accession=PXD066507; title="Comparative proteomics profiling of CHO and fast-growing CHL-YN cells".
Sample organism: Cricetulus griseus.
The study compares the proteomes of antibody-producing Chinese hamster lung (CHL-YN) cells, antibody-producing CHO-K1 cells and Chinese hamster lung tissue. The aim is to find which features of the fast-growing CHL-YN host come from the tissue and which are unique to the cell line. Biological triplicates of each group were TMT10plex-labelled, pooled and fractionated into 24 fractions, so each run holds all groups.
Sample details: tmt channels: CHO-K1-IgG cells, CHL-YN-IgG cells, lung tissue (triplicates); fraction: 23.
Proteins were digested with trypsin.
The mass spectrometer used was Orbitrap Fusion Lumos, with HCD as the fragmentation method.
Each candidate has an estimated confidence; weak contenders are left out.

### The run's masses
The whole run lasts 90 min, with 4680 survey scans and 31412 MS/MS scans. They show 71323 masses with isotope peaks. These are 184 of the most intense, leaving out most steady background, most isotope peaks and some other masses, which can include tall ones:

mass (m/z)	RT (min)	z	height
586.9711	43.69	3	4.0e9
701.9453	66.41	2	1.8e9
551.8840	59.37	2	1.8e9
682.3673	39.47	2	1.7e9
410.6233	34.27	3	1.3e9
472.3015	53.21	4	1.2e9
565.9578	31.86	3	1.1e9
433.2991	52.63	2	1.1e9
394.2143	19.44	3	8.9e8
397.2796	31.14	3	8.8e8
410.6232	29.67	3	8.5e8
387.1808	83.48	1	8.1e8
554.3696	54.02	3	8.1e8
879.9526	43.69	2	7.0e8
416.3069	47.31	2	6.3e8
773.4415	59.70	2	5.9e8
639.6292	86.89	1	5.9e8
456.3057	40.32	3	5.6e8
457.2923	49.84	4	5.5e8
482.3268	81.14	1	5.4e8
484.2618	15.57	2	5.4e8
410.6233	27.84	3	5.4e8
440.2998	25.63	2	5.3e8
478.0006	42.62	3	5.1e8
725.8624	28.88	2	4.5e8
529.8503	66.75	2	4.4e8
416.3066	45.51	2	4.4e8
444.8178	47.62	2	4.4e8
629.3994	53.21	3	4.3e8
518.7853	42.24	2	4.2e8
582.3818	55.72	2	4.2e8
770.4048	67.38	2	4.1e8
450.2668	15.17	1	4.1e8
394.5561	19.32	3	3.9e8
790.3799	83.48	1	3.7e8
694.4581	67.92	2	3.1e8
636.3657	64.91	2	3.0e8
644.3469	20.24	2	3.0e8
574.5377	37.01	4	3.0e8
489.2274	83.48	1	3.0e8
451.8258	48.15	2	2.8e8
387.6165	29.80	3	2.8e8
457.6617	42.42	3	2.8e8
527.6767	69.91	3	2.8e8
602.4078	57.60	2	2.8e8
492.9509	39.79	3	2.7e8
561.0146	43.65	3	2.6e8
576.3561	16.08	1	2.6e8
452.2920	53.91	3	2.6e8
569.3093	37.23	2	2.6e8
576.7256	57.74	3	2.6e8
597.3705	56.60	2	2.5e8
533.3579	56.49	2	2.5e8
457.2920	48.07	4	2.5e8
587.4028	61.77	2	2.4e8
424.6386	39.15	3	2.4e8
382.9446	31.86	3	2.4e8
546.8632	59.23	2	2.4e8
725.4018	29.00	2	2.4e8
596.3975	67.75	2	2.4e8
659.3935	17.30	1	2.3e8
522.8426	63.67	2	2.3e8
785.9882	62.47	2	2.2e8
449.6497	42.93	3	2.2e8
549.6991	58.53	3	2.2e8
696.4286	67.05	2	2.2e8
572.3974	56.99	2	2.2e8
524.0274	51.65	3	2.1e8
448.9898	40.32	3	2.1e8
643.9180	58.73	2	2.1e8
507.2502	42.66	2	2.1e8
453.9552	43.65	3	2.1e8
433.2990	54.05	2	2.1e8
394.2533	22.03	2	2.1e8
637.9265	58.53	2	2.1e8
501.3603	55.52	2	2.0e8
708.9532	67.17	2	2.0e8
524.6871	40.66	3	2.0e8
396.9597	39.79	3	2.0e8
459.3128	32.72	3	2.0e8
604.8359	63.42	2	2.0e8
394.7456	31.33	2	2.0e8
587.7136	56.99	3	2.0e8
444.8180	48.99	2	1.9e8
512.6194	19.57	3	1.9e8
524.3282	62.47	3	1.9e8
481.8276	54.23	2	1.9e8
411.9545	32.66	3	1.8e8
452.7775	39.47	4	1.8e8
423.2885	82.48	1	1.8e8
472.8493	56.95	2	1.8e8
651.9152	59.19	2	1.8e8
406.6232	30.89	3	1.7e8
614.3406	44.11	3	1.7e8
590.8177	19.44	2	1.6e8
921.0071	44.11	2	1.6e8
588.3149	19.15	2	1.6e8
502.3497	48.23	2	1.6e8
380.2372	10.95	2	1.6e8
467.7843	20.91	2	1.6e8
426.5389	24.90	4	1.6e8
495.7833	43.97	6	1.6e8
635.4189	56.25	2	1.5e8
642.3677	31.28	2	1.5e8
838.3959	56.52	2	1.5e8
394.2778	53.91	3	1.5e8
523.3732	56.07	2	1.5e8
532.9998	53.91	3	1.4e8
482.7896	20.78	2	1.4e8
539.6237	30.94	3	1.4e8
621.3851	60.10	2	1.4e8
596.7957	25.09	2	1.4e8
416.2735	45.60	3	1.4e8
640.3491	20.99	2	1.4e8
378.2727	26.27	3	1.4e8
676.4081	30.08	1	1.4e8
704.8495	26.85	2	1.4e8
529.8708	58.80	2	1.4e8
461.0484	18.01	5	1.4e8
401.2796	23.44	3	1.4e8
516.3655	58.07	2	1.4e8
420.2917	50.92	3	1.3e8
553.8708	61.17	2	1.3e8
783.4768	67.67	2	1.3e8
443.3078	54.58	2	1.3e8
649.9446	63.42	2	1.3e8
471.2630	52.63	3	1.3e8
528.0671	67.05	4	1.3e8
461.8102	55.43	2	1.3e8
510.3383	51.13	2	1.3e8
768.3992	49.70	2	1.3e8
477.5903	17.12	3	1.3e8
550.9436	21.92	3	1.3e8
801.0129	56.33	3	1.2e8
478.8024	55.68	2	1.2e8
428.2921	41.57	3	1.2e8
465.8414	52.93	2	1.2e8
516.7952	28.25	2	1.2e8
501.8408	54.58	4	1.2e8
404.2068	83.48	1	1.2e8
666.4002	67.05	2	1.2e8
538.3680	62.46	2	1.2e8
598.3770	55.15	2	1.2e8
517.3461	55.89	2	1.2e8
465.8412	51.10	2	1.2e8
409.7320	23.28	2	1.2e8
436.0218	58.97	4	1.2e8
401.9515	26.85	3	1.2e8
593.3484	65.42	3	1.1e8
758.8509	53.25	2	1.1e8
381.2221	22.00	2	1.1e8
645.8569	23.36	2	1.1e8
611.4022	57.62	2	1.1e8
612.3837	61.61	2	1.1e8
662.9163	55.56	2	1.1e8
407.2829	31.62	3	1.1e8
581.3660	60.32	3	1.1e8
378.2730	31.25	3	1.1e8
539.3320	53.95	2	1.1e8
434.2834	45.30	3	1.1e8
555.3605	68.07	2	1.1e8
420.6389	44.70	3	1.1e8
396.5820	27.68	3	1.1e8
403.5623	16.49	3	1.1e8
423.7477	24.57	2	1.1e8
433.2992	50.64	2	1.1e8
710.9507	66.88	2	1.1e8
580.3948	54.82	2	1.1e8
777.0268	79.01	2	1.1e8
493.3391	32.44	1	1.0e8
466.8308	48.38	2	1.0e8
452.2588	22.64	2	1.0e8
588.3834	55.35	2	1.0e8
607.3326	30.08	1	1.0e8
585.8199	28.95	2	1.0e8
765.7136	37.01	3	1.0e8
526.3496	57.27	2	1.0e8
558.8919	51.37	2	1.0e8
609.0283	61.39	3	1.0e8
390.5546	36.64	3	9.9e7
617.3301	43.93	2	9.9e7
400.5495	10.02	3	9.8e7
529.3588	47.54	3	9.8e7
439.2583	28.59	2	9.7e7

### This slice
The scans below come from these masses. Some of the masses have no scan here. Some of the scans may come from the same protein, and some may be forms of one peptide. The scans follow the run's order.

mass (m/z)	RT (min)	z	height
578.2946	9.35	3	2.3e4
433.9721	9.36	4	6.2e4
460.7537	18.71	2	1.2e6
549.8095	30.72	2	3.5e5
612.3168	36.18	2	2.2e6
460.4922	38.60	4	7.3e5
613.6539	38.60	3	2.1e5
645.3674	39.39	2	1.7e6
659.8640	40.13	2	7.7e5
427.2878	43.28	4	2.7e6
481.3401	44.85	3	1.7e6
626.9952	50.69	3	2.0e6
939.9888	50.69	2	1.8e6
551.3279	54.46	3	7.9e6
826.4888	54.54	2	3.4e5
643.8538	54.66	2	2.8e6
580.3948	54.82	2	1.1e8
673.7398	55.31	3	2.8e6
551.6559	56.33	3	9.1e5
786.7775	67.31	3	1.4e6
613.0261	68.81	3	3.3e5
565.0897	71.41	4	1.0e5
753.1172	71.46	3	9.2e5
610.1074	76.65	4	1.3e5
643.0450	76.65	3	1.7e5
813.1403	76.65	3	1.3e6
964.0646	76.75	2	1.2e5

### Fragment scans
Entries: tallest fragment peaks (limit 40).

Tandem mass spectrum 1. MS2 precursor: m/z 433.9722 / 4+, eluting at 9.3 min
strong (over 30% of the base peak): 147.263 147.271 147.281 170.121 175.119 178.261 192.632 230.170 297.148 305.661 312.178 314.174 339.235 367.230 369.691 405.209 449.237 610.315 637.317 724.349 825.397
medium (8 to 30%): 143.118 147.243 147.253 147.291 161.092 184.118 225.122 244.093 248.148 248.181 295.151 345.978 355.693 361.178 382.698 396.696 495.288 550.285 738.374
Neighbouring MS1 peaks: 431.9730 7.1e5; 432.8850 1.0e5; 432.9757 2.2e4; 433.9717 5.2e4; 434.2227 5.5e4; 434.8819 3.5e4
Marked peaks:
175.12: y1
184.12: b1++
225.12: y3++
230.17: intact tag
244.09: internal QD
248.15: b2++
295.15: y2-NH3
297.15: b3-NH3++
305.66: b3++
312.18: y2
339.24: a1
361.18: b4-NH3++
367.23: b1
369.69: b4++
396.70: b5-NH3++
405.21: b5++
449.24: y3
495.29: b2
550.29: y4
610.32: b3
637.32: y5
724.35: y6
738.37: b4
825.40: y7
Possible sequences: {"[TMT6plex]-HQDQAVTSSTHHR": "99%"}
Source protein: Centrosomal protein of 170 kDa (Cep170, A0A9J7G2T9)

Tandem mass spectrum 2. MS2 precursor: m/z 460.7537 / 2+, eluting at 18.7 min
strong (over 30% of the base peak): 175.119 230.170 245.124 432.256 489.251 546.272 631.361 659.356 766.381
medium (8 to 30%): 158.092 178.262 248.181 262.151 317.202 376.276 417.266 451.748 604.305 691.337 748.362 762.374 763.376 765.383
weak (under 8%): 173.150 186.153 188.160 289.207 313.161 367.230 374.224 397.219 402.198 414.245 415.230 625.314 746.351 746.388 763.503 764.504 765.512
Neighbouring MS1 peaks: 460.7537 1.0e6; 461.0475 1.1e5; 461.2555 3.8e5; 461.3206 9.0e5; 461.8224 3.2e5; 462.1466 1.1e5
Marked peaks:
158.09: y1-NH3
175.12: y1
230.17: intact tag
245.12: y2-NH3
262.15: y2
289.21: a1
317.20: b1
374.22: b2
414.25: y4-H2O
415.23: y4-NH3
432.26: y4
451.75: p-H2O++
489.25: b3
546.27: b4
604.31: y6
631.36: a5
659.36: b5
746.39: b6
Possible sequences: {"[TMT6plex]-SGDGISR": "99%"}
Source protein: Paired amphipathic helix protein Sin3b (Sin3b, A0A8C2ML12)

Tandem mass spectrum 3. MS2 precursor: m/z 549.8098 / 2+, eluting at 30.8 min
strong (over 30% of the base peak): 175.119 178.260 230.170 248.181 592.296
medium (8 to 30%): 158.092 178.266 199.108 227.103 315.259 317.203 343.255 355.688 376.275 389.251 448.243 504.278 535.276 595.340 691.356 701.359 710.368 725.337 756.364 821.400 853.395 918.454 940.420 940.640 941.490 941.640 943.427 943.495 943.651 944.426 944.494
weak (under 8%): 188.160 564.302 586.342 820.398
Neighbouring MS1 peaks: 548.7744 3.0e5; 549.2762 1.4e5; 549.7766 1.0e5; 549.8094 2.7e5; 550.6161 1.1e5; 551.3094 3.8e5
Marked peaks:
158.09: y1-NH3
175.12: y1
230.17: intact tag
315.26: a1
343.26: b1
355.69: b4++
389.25: y3
504.28: y4
595.34: b3
710.37: b4
756.36: y6
Possible sequences: {"[TMT6plex]-IHDDLTR": "90%"}
Source protein: tRNA-dihydrouridine synthase (Dus4l, A0A061HZ21)

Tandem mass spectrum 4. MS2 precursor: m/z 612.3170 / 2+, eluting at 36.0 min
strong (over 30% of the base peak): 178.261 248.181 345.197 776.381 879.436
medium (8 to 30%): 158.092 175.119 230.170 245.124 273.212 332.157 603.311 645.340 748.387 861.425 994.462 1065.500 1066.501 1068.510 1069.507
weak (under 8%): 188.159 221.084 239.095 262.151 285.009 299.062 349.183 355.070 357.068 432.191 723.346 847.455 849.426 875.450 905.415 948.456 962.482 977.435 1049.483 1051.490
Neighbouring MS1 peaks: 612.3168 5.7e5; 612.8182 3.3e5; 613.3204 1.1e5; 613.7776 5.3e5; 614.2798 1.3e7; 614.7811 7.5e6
Marked peaks:
158.09: y1-NH3
175.12: y1
230.17: intact tag
345.20: b1
603.31: p-H2O++
723.35: y6
861.43: y8-H2O
879.44: y8
Possible sequences: {"[TMT6plex]-DGVSEGQFR": "50%", "[TMT6plex]-M[Oxidation]AQLADSSR": "25%"}
Source protein: Protein argonaute-3 (LOC100769090, A0A8C2N5W4), if the peptide is right

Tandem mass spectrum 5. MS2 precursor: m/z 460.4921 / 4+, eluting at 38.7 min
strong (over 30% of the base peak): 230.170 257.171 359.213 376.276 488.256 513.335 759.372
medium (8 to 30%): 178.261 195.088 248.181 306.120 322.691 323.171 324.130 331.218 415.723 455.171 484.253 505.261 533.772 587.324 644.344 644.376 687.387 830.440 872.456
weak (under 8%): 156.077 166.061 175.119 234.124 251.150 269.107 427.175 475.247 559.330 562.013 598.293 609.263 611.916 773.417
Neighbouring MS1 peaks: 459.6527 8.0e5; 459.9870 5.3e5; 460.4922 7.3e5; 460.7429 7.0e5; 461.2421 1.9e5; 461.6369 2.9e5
Marked peaks:
195.09: internal HG
230.17: intact tag
251.15: internal LH
257.17: y2++
269.11: internal MH
306.12: internal HGE-H2O
322.69: y3++
323.17: y6+++
324.13: internal HGE
331.22: a1
359.21: b1
376.28: y1
415.72: y5++
455.17: internal HGEM
475.25: y6-H2O++
484.25: y6++
488.26: b2
505.26: b7++
513.34: y2
533.77: b8++
559.33: a3
587.32: b3
598.29: b9++
644.34: b4
644.38: y3
759.37: b5
773.42: y4
830.44: y5
872.46: b6
Possible sequences: {"[TMT6plex]-EEVGDLHGEMHK[TMT6plex]": "99%"}
Source protein: Centrosomal protein of 170 kDa (Cep170, A0A9J7G2T9)

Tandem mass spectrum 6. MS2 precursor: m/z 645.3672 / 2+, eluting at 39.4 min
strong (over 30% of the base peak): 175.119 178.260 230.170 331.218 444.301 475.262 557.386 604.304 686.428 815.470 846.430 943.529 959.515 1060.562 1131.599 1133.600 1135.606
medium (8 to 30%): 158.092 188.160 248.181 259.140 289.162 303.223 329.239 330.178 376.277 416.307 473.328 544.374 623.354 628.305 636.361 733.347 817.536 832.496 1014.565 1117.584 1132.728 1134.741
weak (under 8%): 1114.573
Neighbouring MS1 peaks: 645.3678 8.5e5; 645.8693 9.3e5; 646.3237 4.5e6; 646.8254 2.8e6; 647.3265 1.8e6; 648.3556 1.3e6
Marked peaks:
158.09: y1-NH3
175.12: y1
230.17: intact tag
259.14: y2-NH3
303.22: a1
330.18: y3-NH3
331.22: b1
416.31: a2
444.30: b2
475.26: y4
557.39: b3
604.30: y5
636.36: p-H2O++
686.43: b4
733.35: y6
815.47: b5
846.43: y7
943.53: b6
959.52: y8
1014.57: b7
Possible sequences: {"[TMT6plex]-TIIEEQATR": "99%"}
Source protein: Nuclear receptor-binding factor 2 (Nrbf2, A0A8C2MYS7)

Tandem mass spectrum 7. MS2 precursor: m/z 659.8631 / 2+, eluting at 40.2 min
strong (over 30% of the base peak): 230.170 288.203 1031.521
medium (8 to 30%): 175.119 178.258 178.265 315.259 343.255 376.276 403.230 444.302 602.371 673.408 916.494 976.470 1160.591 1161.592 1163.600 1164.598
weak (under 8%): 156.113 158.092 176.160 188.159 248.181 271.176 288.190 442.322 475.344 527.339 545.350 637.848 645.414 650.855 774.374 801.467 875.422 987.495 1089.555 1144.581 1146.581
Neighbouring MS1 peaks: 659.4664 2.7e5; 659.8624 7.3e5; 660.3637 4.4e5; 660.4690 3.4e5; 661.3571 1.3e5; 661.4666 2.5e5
Marked peaks:
158.09: y1-NH3
175.12: y1
230.17: intact tag
271.18: y2-NH3
288.20: y2
315.26: a1
343.26: b1
403.23: y3
444.30: b2
527.34: b3-H2O
545.35: b3
602.37: b4
645.41: a5
650.86: p-H2O++
673.41: b5
774.37: y7
801.47: b6
875.42: y8
916.49: b7
976.47: y9
1031.52: b8
Possible sequences: {"[TMT6plex]-ITTGAQDDLR": "99%"}
Source protein: AFG3-like protein 2 isoform X2 (Afg3l2, A0A9J7JHN4)

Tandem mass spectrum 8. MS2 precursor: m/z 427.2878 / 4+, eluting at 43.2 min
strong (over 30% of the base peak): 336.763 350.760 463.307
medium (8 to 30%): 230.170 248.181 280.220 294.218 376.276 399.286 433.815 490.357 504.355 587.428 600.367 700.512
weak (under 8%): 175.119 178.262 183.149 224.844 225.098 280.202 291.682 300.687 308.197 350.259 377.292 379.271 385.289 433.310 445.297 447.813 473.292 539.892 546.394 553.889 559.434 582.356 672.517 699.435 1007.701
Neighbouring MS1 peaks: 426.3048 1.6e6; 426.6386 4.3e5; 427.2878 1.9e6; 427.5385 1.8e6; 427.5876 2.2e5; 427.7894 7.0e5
Marked peaks:
225.10: internal HS
230.17: intact tag
291.68: y3-H2O++
294.22: b1++
300.69: y3++
308.20: internal IPP
350.76: b2++
376.28: y1
399.29: b3++
445.30: y2-H2O
447.81: b4++
463.31: y2
504.36: b5++
553.89: b6++
559.43: a1
582.36: y3-H2O
587.43: b1
600.37: y3
672.52: a2
699.44: y4
700.51: b2
1007.70: b5
Possible sequences: {"[TMT6plex]-K[TMT6plex]IPPLVHSK[TMT6plex]": "99%"}
Source protein: Centrosomal protein of 170 kDa (Cep170, A0A9J7G2T9)

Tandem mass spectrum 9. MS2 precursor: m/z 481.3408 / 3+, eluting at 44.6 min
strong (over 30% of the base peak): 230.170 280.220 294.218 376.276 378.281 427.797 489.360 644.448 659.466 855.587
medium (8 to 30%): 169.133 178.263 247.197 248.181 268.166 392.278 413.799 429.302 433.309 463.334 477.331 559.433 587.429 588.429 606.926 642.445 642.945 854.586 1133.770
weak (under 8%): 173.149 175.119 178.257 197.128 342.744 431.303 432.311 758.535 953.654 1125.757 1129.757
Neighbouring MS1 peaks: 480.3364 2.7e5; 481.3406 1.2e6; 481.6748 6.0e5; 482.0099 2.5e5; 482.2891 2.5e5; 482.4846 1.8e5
Marked peaks:
169.13: internal PV-CO
197.13: internal PV
230.17: intact tag
268.17: internal PVA
294.22: b1++
342.74: b2++
376.28: y1
392.28: b3++
427.80: b4++
477.33: b5++
489.36: y2
559.43: a1
587.43: b1
588.43: y3
642.45: y4-NH3
659.47: y4
758.54: y5
854.59: b4
855.59: y6
953.65: b5
Possible sequences: {"[TMT6plex]-K[TMT6plex]PVAVLK[TMT6plex]": "99%"}
Source protein: UAP56-interacting factor (Fyttd1, A0A8C2QP51)

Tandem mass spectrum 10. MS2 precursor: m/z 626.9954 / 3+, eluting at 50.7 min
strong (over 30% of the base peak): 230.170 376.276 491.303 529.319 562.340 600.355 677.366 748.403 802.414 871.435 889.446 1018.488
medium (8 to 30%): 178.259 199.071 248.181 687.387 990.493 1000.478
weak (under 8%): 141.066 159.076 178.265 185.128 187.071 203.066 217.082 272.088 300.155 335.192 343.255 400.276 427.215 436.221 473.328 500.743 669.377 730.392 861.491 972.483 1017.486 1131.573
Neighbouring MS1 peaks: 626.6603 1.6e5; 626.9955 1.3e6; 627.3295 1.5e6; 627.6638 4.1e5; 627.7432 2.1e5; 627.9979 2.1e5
Marked peaks:
141.07: internal AS-H2O
159.08: internal AS
185.13: internal LA
187.07: internal GE
199.07: internal SE-H2O
203.07: internal SD
217.08: internal SE
230.17: intact tag
300.16: internal LAD
343.26: b1
376.28: y1
400.28: b2
491.30: y2
529.32: b3
562.34: y3
600.36: b4
669.38: b5-H2O
677.37: y4
687.39: b5
730.39: y5-H2O
748.40: y5
802.41: b6
861.49: y6
871.44: b7-H2O
889.45: b7
990.49: a8
1000.48: b8-H2O
1018.49: b8
1131.57: b9
Possible sequences: {"[TMT6plex]-LGEASDSELADADK[TMT6plex]": "99%"}
Source protein: Centrosomal protein of 170 kDa (Cep170, A0A9J7G2T9)

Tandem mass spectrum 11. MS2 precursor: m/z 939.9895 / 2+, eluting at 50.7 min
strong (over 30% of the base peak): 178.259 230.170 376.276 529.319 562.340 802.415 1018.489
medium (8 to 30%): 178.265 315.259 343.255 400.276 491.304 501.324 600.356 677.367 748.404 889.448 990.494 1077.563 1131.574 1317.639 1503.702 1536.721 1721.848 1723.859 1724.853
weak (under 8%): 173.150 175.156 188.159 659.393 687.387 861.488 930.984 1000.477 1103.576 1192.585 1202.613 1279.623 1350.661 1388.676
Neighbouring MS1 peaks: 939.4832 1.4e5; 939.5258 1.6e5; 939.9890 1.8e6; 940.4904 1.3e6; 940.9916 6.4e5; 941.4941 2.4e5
Same neutral mass as scan 10, at another charge and at about the same time. Recurring here: scan 10's b8, b9, y1, y2, y3, y4, y5 and y6.
Marked peaks:
230.17: intact tag
315.26: a1
343.26: b1
376.28: y1
400.28: b2
491.30: y2
501.32: a3
529.32: b3
562.34: y3
600.36: b4
659.39: a5
677.37: y4
687.39: b5
748.40: y5
802.42: b6
861.49: y6
889.45: b7
930.98: p-H2O++
990.49: a8
1000.48: b8-H2O
1018.49: b8
1077.56: y8
1103.58: a9
1131.57: b9
1192.59: y9
1202.61: b10
1279.62: y10
1317.64: b11
1350.66: y11
1388.68: b12
1503.70: b13
1536.72: y13
Possible sequences: {"[TMT6plex]-LGEASDSELADADK[TMT6plex]": "99%"}
Source protein: Centrosomal protein of 170 kDa (Cep170, A0A9J7G2T9)

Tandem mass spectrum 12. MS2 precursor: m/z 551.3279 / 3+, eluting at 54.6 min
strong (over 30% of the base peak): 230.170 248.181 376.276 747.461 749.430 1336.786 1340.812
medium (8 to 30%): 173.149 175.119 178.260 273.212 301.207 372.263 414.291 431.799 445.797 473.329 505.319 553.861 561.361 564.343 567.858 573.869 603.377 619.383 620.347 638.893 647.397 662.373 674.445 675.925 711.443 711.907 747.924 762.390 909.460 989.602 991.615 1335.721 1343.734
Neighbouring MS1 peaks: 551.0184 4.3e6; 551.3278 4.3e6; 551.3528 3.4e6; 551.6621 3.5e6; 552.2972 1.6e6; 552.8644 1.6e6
Marked peaks:
175.12: y1
230.17: intact tag
372.26: b3++
445.80: b4++
567.86: b6++
603.38: b7++
638.89: b8++
662.37: y10++
762.39: y7
909.46: y8
Possible sequences: {"[TMT6plex]-VGK[TMT6plex]FPFAANSR": "99%"}
Source protein: Dihydrolipoyl dehydrogenase, mitochondrial (DLD, Q8CIZ7)

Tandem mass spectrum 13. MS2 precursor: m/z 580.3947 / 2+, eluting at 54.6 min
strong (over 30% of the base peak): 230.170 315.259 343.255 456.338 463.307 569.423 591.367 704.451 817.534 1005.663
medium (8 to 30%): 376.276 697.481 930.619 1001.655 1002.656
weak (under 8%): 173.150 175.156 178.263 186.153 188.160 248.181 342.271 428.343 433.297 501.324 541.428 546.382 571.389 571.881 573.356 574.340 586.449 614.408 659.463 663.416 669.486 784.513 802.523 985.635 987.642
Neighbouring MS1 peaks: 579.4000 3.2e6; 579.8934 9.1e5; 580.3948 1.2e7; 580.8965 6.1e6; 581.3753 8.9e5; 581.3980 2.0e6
Marked peaks:
230.17: intact tag
315.26: a1
343.26: b1
376.28: y1
428.34: a2
456.34: b2
546.38: y3
571.39: p-H2O++
571.88: p-NH3++
614.41: b4
704.45: y5
784.51: b6
817.53: y6
Possible sequences: {"[TMT6plex]-ILGTGLK[TMT6plex]": "45%", "[TMT6plex]-ILTGLGK[TMT6plex]": "10%"}

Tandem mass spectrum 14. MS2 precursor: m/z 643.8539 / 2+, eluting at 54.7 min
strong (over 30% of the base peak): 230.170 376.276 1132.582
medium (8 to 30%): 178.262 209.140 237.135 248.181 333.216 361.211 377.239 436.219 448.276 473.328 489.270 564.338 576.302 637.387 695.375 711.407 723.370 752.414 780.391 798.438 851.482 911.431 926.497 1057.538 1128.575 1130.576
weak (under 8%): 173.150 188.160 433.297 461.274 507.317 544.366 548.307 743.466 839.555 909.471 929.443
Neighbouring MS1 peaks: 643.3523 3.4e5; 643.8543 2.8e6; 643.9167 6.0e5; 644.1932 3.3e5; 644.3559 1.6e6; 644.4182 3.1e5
Marked peaks:
230.17: intact tag
333.22: a1
361.21: b1
376.28: y1
461.27: a2
489.27: b2
507.32: y2
548.31: a3
564.34: y3
576.30: b3
695.38: a4
711.41: y4
723.37: b4
780.39: b5
798.44: y5
909.47: y6-NH3
911.43: b6
926.50: y6
Possible sequences: {"[TMT6plex]-MQSFGMK[TMT6plex]": "99%"}
Source protein: D-3-phosphoglycerate dehydrogenase (Phgdh, G3HP75)

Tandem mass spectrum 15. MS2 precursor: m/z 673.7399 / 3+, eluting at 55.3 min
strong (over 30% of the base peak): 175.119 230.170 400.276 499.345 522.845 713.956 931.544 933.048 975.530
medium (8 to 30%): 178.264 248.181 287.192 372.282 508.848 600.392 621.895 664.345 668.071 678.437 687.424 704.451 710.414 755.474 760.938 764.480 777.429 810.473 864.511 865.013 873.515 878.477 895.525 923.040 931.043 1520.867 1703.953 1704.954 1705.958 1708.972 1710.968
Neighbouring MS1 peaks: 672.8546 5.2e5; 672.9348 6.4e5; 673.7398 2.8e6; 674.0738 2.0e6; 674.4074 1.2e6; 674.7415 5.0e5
Marked peaks:
175.12: y1
230.17: intact tag
287.19: b1
372.28: a2
400.28: b2
499.35: b3
522.85: b6++
600.39: b4
621.90: b8++
664.35: y6
668.07: p-NH3+++
678.44: b9++
687.42: b5
710.41: y11++
713.96: b10++
755.47: b11-H2O++
760.94: y12++
764.48: b11++
777.43: y7
810.47: y13++
864.51: b13-H2O++
865.01: b13-H2O++ 13C
873.52: b13++
878.48: y8
975.53: y9
1520.87: y12
Possible sequences: {"[TMT6plex]-GLVTSK[TMT6plex]PTLATMSVR": "99%"}
Source protein: Nischarin (Nisch, A0A9J7EWY4)

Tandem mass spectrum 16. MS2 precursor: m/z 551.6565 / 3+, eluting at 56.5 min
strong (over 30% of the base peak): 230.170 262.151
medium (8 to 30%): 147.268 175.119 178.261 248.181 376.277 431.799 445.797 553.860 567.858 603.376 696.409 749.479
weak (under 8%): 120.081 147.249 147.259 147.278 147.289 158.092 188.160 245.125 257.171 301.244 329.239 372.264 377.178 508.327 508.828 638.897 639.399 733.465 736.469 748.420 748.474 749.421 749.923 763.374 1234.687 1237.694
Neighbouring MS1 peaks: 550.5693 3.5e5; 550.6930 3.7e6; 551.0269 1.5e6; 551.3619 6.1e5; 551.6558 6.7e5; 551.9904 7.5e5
Relative to scan 12, this peptide measures about 0.99 Da heavier. The peaks in common include that scan's b3++, b4++, b6++, b7++, b8++ and y1. Moved by the same mass: scan 12's y7 to 763.37.
Marked peaks:
120.08: imm. F
158.09: y1-NH3
175.12: y1
230.17: intact tag
245.13: y2-NH3
262.15: y2
301.24: a1
329.24: b1
372.26: b3++
377.18: y3
445.80: b4++
567.86: b6++
603.38: b7++
638.90: b8++
639.40: b8++ 13C
696.41: b9++
763.37: y7
Possible sequences: {"[TMT6plex]-VGK[TMT6plex]FPFAAN[Deamidated]SR": "99%"}
Source protein: Dihydrolipoyl dehydrogenase, mitochondrial (DLD, Q8CIZ7)

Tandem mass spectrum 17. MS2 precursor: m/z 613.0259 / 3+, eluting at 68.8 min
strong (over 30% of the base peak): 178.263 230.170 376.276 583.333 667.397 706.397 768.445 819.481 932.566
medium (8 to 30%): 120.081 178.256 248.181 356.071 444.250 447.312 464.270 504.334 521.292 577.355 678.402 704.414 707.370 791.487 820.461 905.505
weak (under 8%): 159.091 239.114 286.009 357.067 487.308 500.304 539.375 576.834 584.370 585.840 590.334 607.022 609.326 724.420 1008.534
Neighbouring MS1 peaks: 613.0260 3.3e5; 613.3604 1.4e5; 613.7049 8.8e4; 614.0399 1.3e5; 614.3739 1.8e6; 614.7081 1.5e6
Marked peaks:
120.08: imm. F
230.17: intact tag
239.11: internal HT
376.28: y1
444.25: y5-H2O++
464.27: b2
487.31: y2-NH3
504.33: y2
576.83: b8-H2O++
577.36: b3
585.84: b8++
607.02: p-H2O+++
667.40: y3
678.40: y9-H2O++
706.40: b4
768.45: y4
791.49: a5
819.48: b5
905.51: y5
932.57: b6
Possible sequences: {"[TMT6plex]-SFLEILHTYQK[TMT6plex]": "99%"}
Source protein: Paired amphipathic helix protein Sin3b (Sin3b, A0A8C2ML12)

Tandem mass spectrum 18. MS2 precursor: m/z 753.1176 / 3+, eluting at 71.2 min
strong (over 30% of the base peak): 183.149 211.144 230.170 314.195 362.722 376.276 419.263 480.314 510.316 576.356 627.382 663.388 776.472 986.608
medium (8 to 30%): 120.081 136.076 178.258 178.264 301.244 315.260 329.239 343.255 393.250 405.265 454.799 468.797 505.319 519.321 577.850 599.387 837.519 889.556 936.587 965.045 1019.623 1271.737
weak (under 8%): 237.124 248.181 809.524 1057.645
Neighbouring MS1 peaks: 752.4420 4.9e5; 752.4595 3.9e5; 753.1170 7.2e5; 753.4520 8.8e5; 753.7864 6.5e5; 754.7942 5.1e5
Marked peaks:
120.08: imm. F
136.08: imm. Y
183.15: internal PL-CO
211.14: internal PL
230.17: intact tag
314.20: b3++
315.26: a1
343.26: b1
362.72: b4++
376.28: y1
419.26: b5++
468.80: b6++
480.31: b2
505.32: y2
510.32: b7-H2O++
519.32: b7++
576.36: y3
599.39: a3
627.38: b3
663.39: y4
776.47: y5
809.52: a5
837.52: b5
889.56: y6
936.59: b6
986.61: y7
1019.62: b7-H2O
1057.65: y8
1271.74: b9
Possible sequences: {"[TMT6plex]-IHFPLVTYAPIISAEK[TMT6plex]": "99%"}
Source protein: a variant or close relative of Tubulin alpha-1A chain (TUBA1A, P68362)

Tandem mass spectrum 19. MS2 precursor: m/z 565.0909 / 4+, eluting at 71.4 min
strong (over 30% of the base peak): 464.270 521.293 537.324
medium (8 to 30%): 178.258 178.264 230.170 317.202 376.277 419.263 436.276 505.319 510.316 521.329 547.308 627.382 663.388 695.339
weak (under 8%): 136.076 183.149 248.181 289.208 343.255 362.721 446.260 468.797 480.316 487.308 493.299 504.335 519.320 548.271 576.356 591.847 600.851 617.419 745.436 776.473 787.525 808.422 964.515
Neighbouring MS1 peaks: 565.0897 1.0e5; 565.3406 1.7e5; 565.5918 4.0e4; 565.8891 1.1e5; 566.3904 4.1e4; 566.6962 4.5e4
The same neutral mass as scan 18, at another charge and at about the same time. The peaks in common include scan 18's b5++, b6++, b7++, y1, y2, y3, y4 and y5.
Marked peaks:
136.08: imm. Y
230.17: intact tag
343.26: b1
362.72: b4++
376.28: y1
419.26: b5++
436.28: y6-H2O++
468.80: b6++
480.32: b2
487.31: y2-H2O
505.32: y2
510.32: b7-H2O++
519.32: b7++
576.36: y3
591.85: b8-H2O++
600.85: b8++
627.38: b3
663.39: y4
776.47: y5
Possible sequences: {"[TMT6plex]-IHFPLVTYAPIISAEK[TMT6plex]": "99%"}
Source protein: a variant or close relative of Tubulin alpha-1A chain (TUBA1A, P68362)
Probable co-eluting peptide: [TMT6plex]-GC[Carbamidomethyl]TFLVGLIQK[TMT6plex] (3+), giving y2 504.34, b3 548.27, y3 617.42, b4 695.34, y5 787.53, b5 808.42, b7 964.52

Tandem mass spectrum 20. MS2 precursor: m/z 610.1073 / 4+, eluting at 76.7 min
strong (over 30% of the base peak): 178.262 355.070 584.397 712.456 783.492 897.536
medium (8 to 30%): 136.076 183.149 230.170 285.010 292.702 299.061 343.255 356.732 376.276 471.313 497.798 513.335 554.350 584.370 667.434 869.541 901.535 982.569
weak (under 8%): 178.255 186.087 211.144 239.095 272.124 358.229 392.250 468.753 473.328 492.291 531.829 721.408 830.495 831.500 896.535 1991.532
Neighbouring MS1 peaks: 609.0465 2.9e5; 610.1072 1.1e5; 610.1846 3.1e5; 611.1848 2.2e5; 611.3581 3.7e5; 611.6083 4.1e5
Marked peaks:
136.08: imm. Y
230.17: intact tag
272.12: internal GDV
343.26: b1
376.28: y1
513.34: y2
554.35: b3
584.37: y3
667.43: b4
830.50: b5
901.54: b6
982.57: y7
Possible sequences: {"[TMT6plex]-IPNIYAIGDVVAGPMLAHK[TMT6plex]": "99%"}
Source protein: Dihydrolipoyl dehydrogenase, mitochondrial (DLD, Q8CIZ7)

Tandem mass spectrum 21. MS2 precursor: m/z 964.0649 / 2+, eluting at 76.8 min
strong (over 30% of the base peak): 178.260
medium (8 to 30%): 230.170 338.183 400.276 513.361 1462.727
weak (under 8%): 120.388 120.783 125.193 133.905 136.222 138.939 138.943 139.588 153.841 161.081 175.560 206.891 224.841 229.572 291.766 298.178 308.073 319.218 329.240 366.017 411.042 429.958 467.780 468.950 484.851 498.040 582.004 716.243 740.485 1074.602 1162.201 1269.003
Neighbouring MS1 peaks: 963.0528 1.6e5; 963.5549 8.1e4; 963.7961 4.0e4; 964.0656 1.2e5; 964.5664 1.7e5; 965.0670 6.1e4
Marked peaks:
230.17: intact tag
298.18: internal PLS
329.24: b1
338.18: y2
400.28: b2
513.36: b3
740.49: b5
Possible sequences: {"[TMT6plex]-VALLNNPLSIIPDYR": "90%"}
Source protein: Nischarin (Nisch, A0A9J7EWY4)

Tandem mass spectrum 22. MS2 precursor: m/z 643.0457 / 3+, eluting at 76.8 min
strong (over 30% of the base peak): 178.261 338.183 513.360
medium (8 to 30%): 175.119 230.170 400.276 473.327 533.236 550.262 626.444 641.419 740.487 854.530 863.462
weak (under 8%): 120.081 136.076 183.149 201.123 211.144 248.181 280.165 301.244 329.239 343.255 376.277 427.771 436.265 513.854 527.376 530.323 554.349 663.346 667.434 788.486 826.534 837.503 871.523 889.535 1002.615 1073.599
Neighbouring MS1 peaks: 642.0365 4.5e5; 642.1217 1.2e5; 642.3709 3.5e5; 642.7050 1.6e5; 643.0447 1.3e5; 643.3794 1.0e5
Same neutral mass as scan 21, at another charge and at about the same time. Shared peaks include scan 21's b1, b2, b3, b5 and y2.
Marked peaks:
136.08: imm. Y
175.12: y1
183.15: internal PL-CO
201.12: internal LS
211.14: internal PL
230.17: intact tag
301.24: a1
329.24: b1
338.18: y2
400.28: b2
513.36: b3
533.24: y4-NH3
550.26: y4
626.44: b4
663.35: y5
740.49: b5
826.53: a6
837.50: b6-NH3
854.53: b6
863.46: y7
1073.60: y9
Possible sequences: {"[TMT6plex]-VALLNNPLSIIPDYR": "99%"}
Source protein: Nischarin (Nisch, A0A9J7EWY4)

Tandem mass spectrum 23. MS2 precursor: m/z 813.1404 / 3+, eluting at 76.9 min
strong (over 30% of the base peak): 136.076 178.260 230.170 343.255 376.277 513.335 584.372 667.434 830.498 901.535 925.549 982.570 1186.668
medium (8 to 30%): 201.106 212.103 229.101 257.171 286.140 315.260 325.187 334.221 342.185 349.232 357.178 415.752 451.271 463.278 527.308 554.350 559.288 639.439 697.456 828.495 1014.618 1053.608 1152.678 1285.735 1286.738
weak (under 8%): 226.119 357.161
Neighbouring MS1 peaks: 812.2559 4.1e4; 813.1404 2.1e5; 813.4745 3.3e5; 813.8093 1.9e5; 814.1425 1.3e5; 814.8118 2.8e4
Same neutral mass as scan 20, at another charge and at about the same time. Recurring here: that scan's b3, b4, b5, b6, y1, y2, y3 and y7.
Marked peaks:
136.08: imm. Y
201.11: internal PM-CO
212.10: internal PN
226.12: internal AGP
229.10: internal PM
230.17: intact tag
257.17: y2++
286.14: internal IGD
315.26: a1
325.19: internal PNI
342.19: internal PML
343.26: b1
349.23: y4++
357.16: internal AGPM
357.18: internal AIGD
376.28: y1
463.28: y6++
513.34: y2
527.31: y8++
554.35: b3
559.29: internal PNIYA
584.37: y3
639.44: a4
667.43: b4
697.46: y4
828.50: y5
830.50: b5
901.54: b6
925.55: y6
982.57: y7
1014.62: b7
1053.61: y8
1152.68: y9
1186.67: b9
1285.74: b10
1286.74: b10 13C
Possible sequences: {"[TMT6plex]-IPNIYAIGDVVAGPMLAHK[TMT6plex]": "99%"}
Source protein: Dihydrolipoyl dehydrogenase, mitochondrial (DLD, Q8CIZ7)

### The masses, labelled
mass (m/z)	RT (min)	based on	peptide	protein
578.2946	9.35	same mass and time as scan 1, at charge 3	[TMT6plex]-HQDQAVTSSTHHR	Cep170
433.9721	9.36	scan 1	[TMT6plex]-HQDQAVTSSTHHR	Cep170
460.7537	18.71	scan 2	[TMT6plex]-SGDGISR	Sin3b
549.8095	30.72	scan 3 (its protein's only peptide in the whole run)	[TMT6plex]-IHDDLTR	Dus4l (rests on one peptide)
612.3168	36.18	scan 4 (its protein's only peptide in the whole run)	[TMT6plex]-DGVSEGQFR (uncertain)	Protein argonaute-3 (A0A8C2N5W4), if the peptide is right (rests on one peptide)
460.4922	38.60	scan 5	[TMT6plex]-EEVGDLHGEMHK[TMT6plex]	Cep170
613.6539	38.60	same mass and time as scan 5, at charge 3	[TMT6plex]-EEVGDLHGEMHK[TMT6plex]	Cep170
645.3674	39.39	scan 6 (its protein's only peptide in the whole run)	[TMT6plex]-TIIEEQATR	Nrbf2 (rests on one peptide)
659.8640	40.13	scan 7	[TMT6plex]-ITTGAQDDLR	Afg3l2
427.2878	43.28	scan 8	[TMT6plex]-K[TMT6plex]IPPLVHSK[TMT6plex]	Cep170
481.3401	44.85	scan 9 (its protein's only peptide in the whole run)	[TMT6plex]-K[TMT6plex]PVAVLK[TMT6plex]	Fyttd1 (rests on one peptide)
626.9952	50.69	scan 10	[TMT6plex]-LGEASDSELADADK[TMT6plex]	Cep170
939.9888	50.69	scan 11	[TMT6plex]-LGEASDSELADADK[TMT6plex]	Cep170
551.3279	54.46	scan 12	[TMT6plex]-VGK[TMT6plex]FPFAANSR	DLD
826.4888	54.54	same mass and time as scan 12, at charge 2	[TMT6plex]-VGK[TMT6plex]FPFAANSR	DLD
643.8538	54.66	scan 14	[TMT6plex]-MQSFGMK[TMT6plex]	Phgdh
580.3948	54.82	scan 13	[TMT6plex]-ILGTGLK[TMT6plex] (only a guess)	-
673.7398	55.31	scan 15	[TMT6plex]-GLVTSK[TMT6plex]PTLATMSVR	Nisch
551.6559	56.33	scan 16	[TMT6plex]-VGK[TMT6plex]FPFAAN[Deamidated]SR	DLD
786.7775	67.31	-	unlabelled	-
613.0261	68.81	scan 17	[TMT6plex]-SFLEILHTYQK[TMT6plex]	Sin3b
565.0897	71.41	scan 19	[TMT6plex]-IHFPLVTYAPIISAEK[TMT6plex]	a variant or close relative of TUBA1A
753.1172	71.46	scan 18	[TMT6plex]-IHFPLVTYAPIISAEK[TMT6plex]	a variant or close relative of TUBA1A
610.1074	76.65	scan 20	[TMT6plex]-IPNIYAIGDVVAGPMLAHK[TMT6plex]	DLD
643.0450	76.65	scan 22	[TMT6plex]-VALLNNPLSIIPDYR	Nisch
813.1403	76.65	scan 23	[TMT6plex]-IPNIYAIGDVVAGPMLAHK[TMT6plex]	DLD
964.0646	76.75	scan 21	[TMT6plex]-VALLNNPLSIIPDYR	Nisch

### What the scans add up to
- Scans 1, 5, 8, 10 and 11: 4 peptides of Centrosomal protein of 170 kDa (Cep170, A0A9J7G2T9). These scans cover residues 416-428, 1100-1113, 1344-1355 and 1369-1377 of its 1586 residues.
- Scans 2 and 17: 2 peptides of Paired amphipathic helix protein Sin3b (Sin3b, A0A8C2ML12). These scans cover residues 177-187 and 372-378 of its 1097 residues.
- Scans 12, 16, 20 and 23: 2 peptides of Dihydrolipoyl dehydrogenase, mitochondrial (DLD, Q8CIZ7). These scans cover residues 347-365 and 418-428 of its 509 residues.
- Scans 15, 21 and 22: 2 peptides of Nischarin (Nisch, A0A9J7EWY4). These scans cover residues 237-251 and 410-424 of its 1549 residues.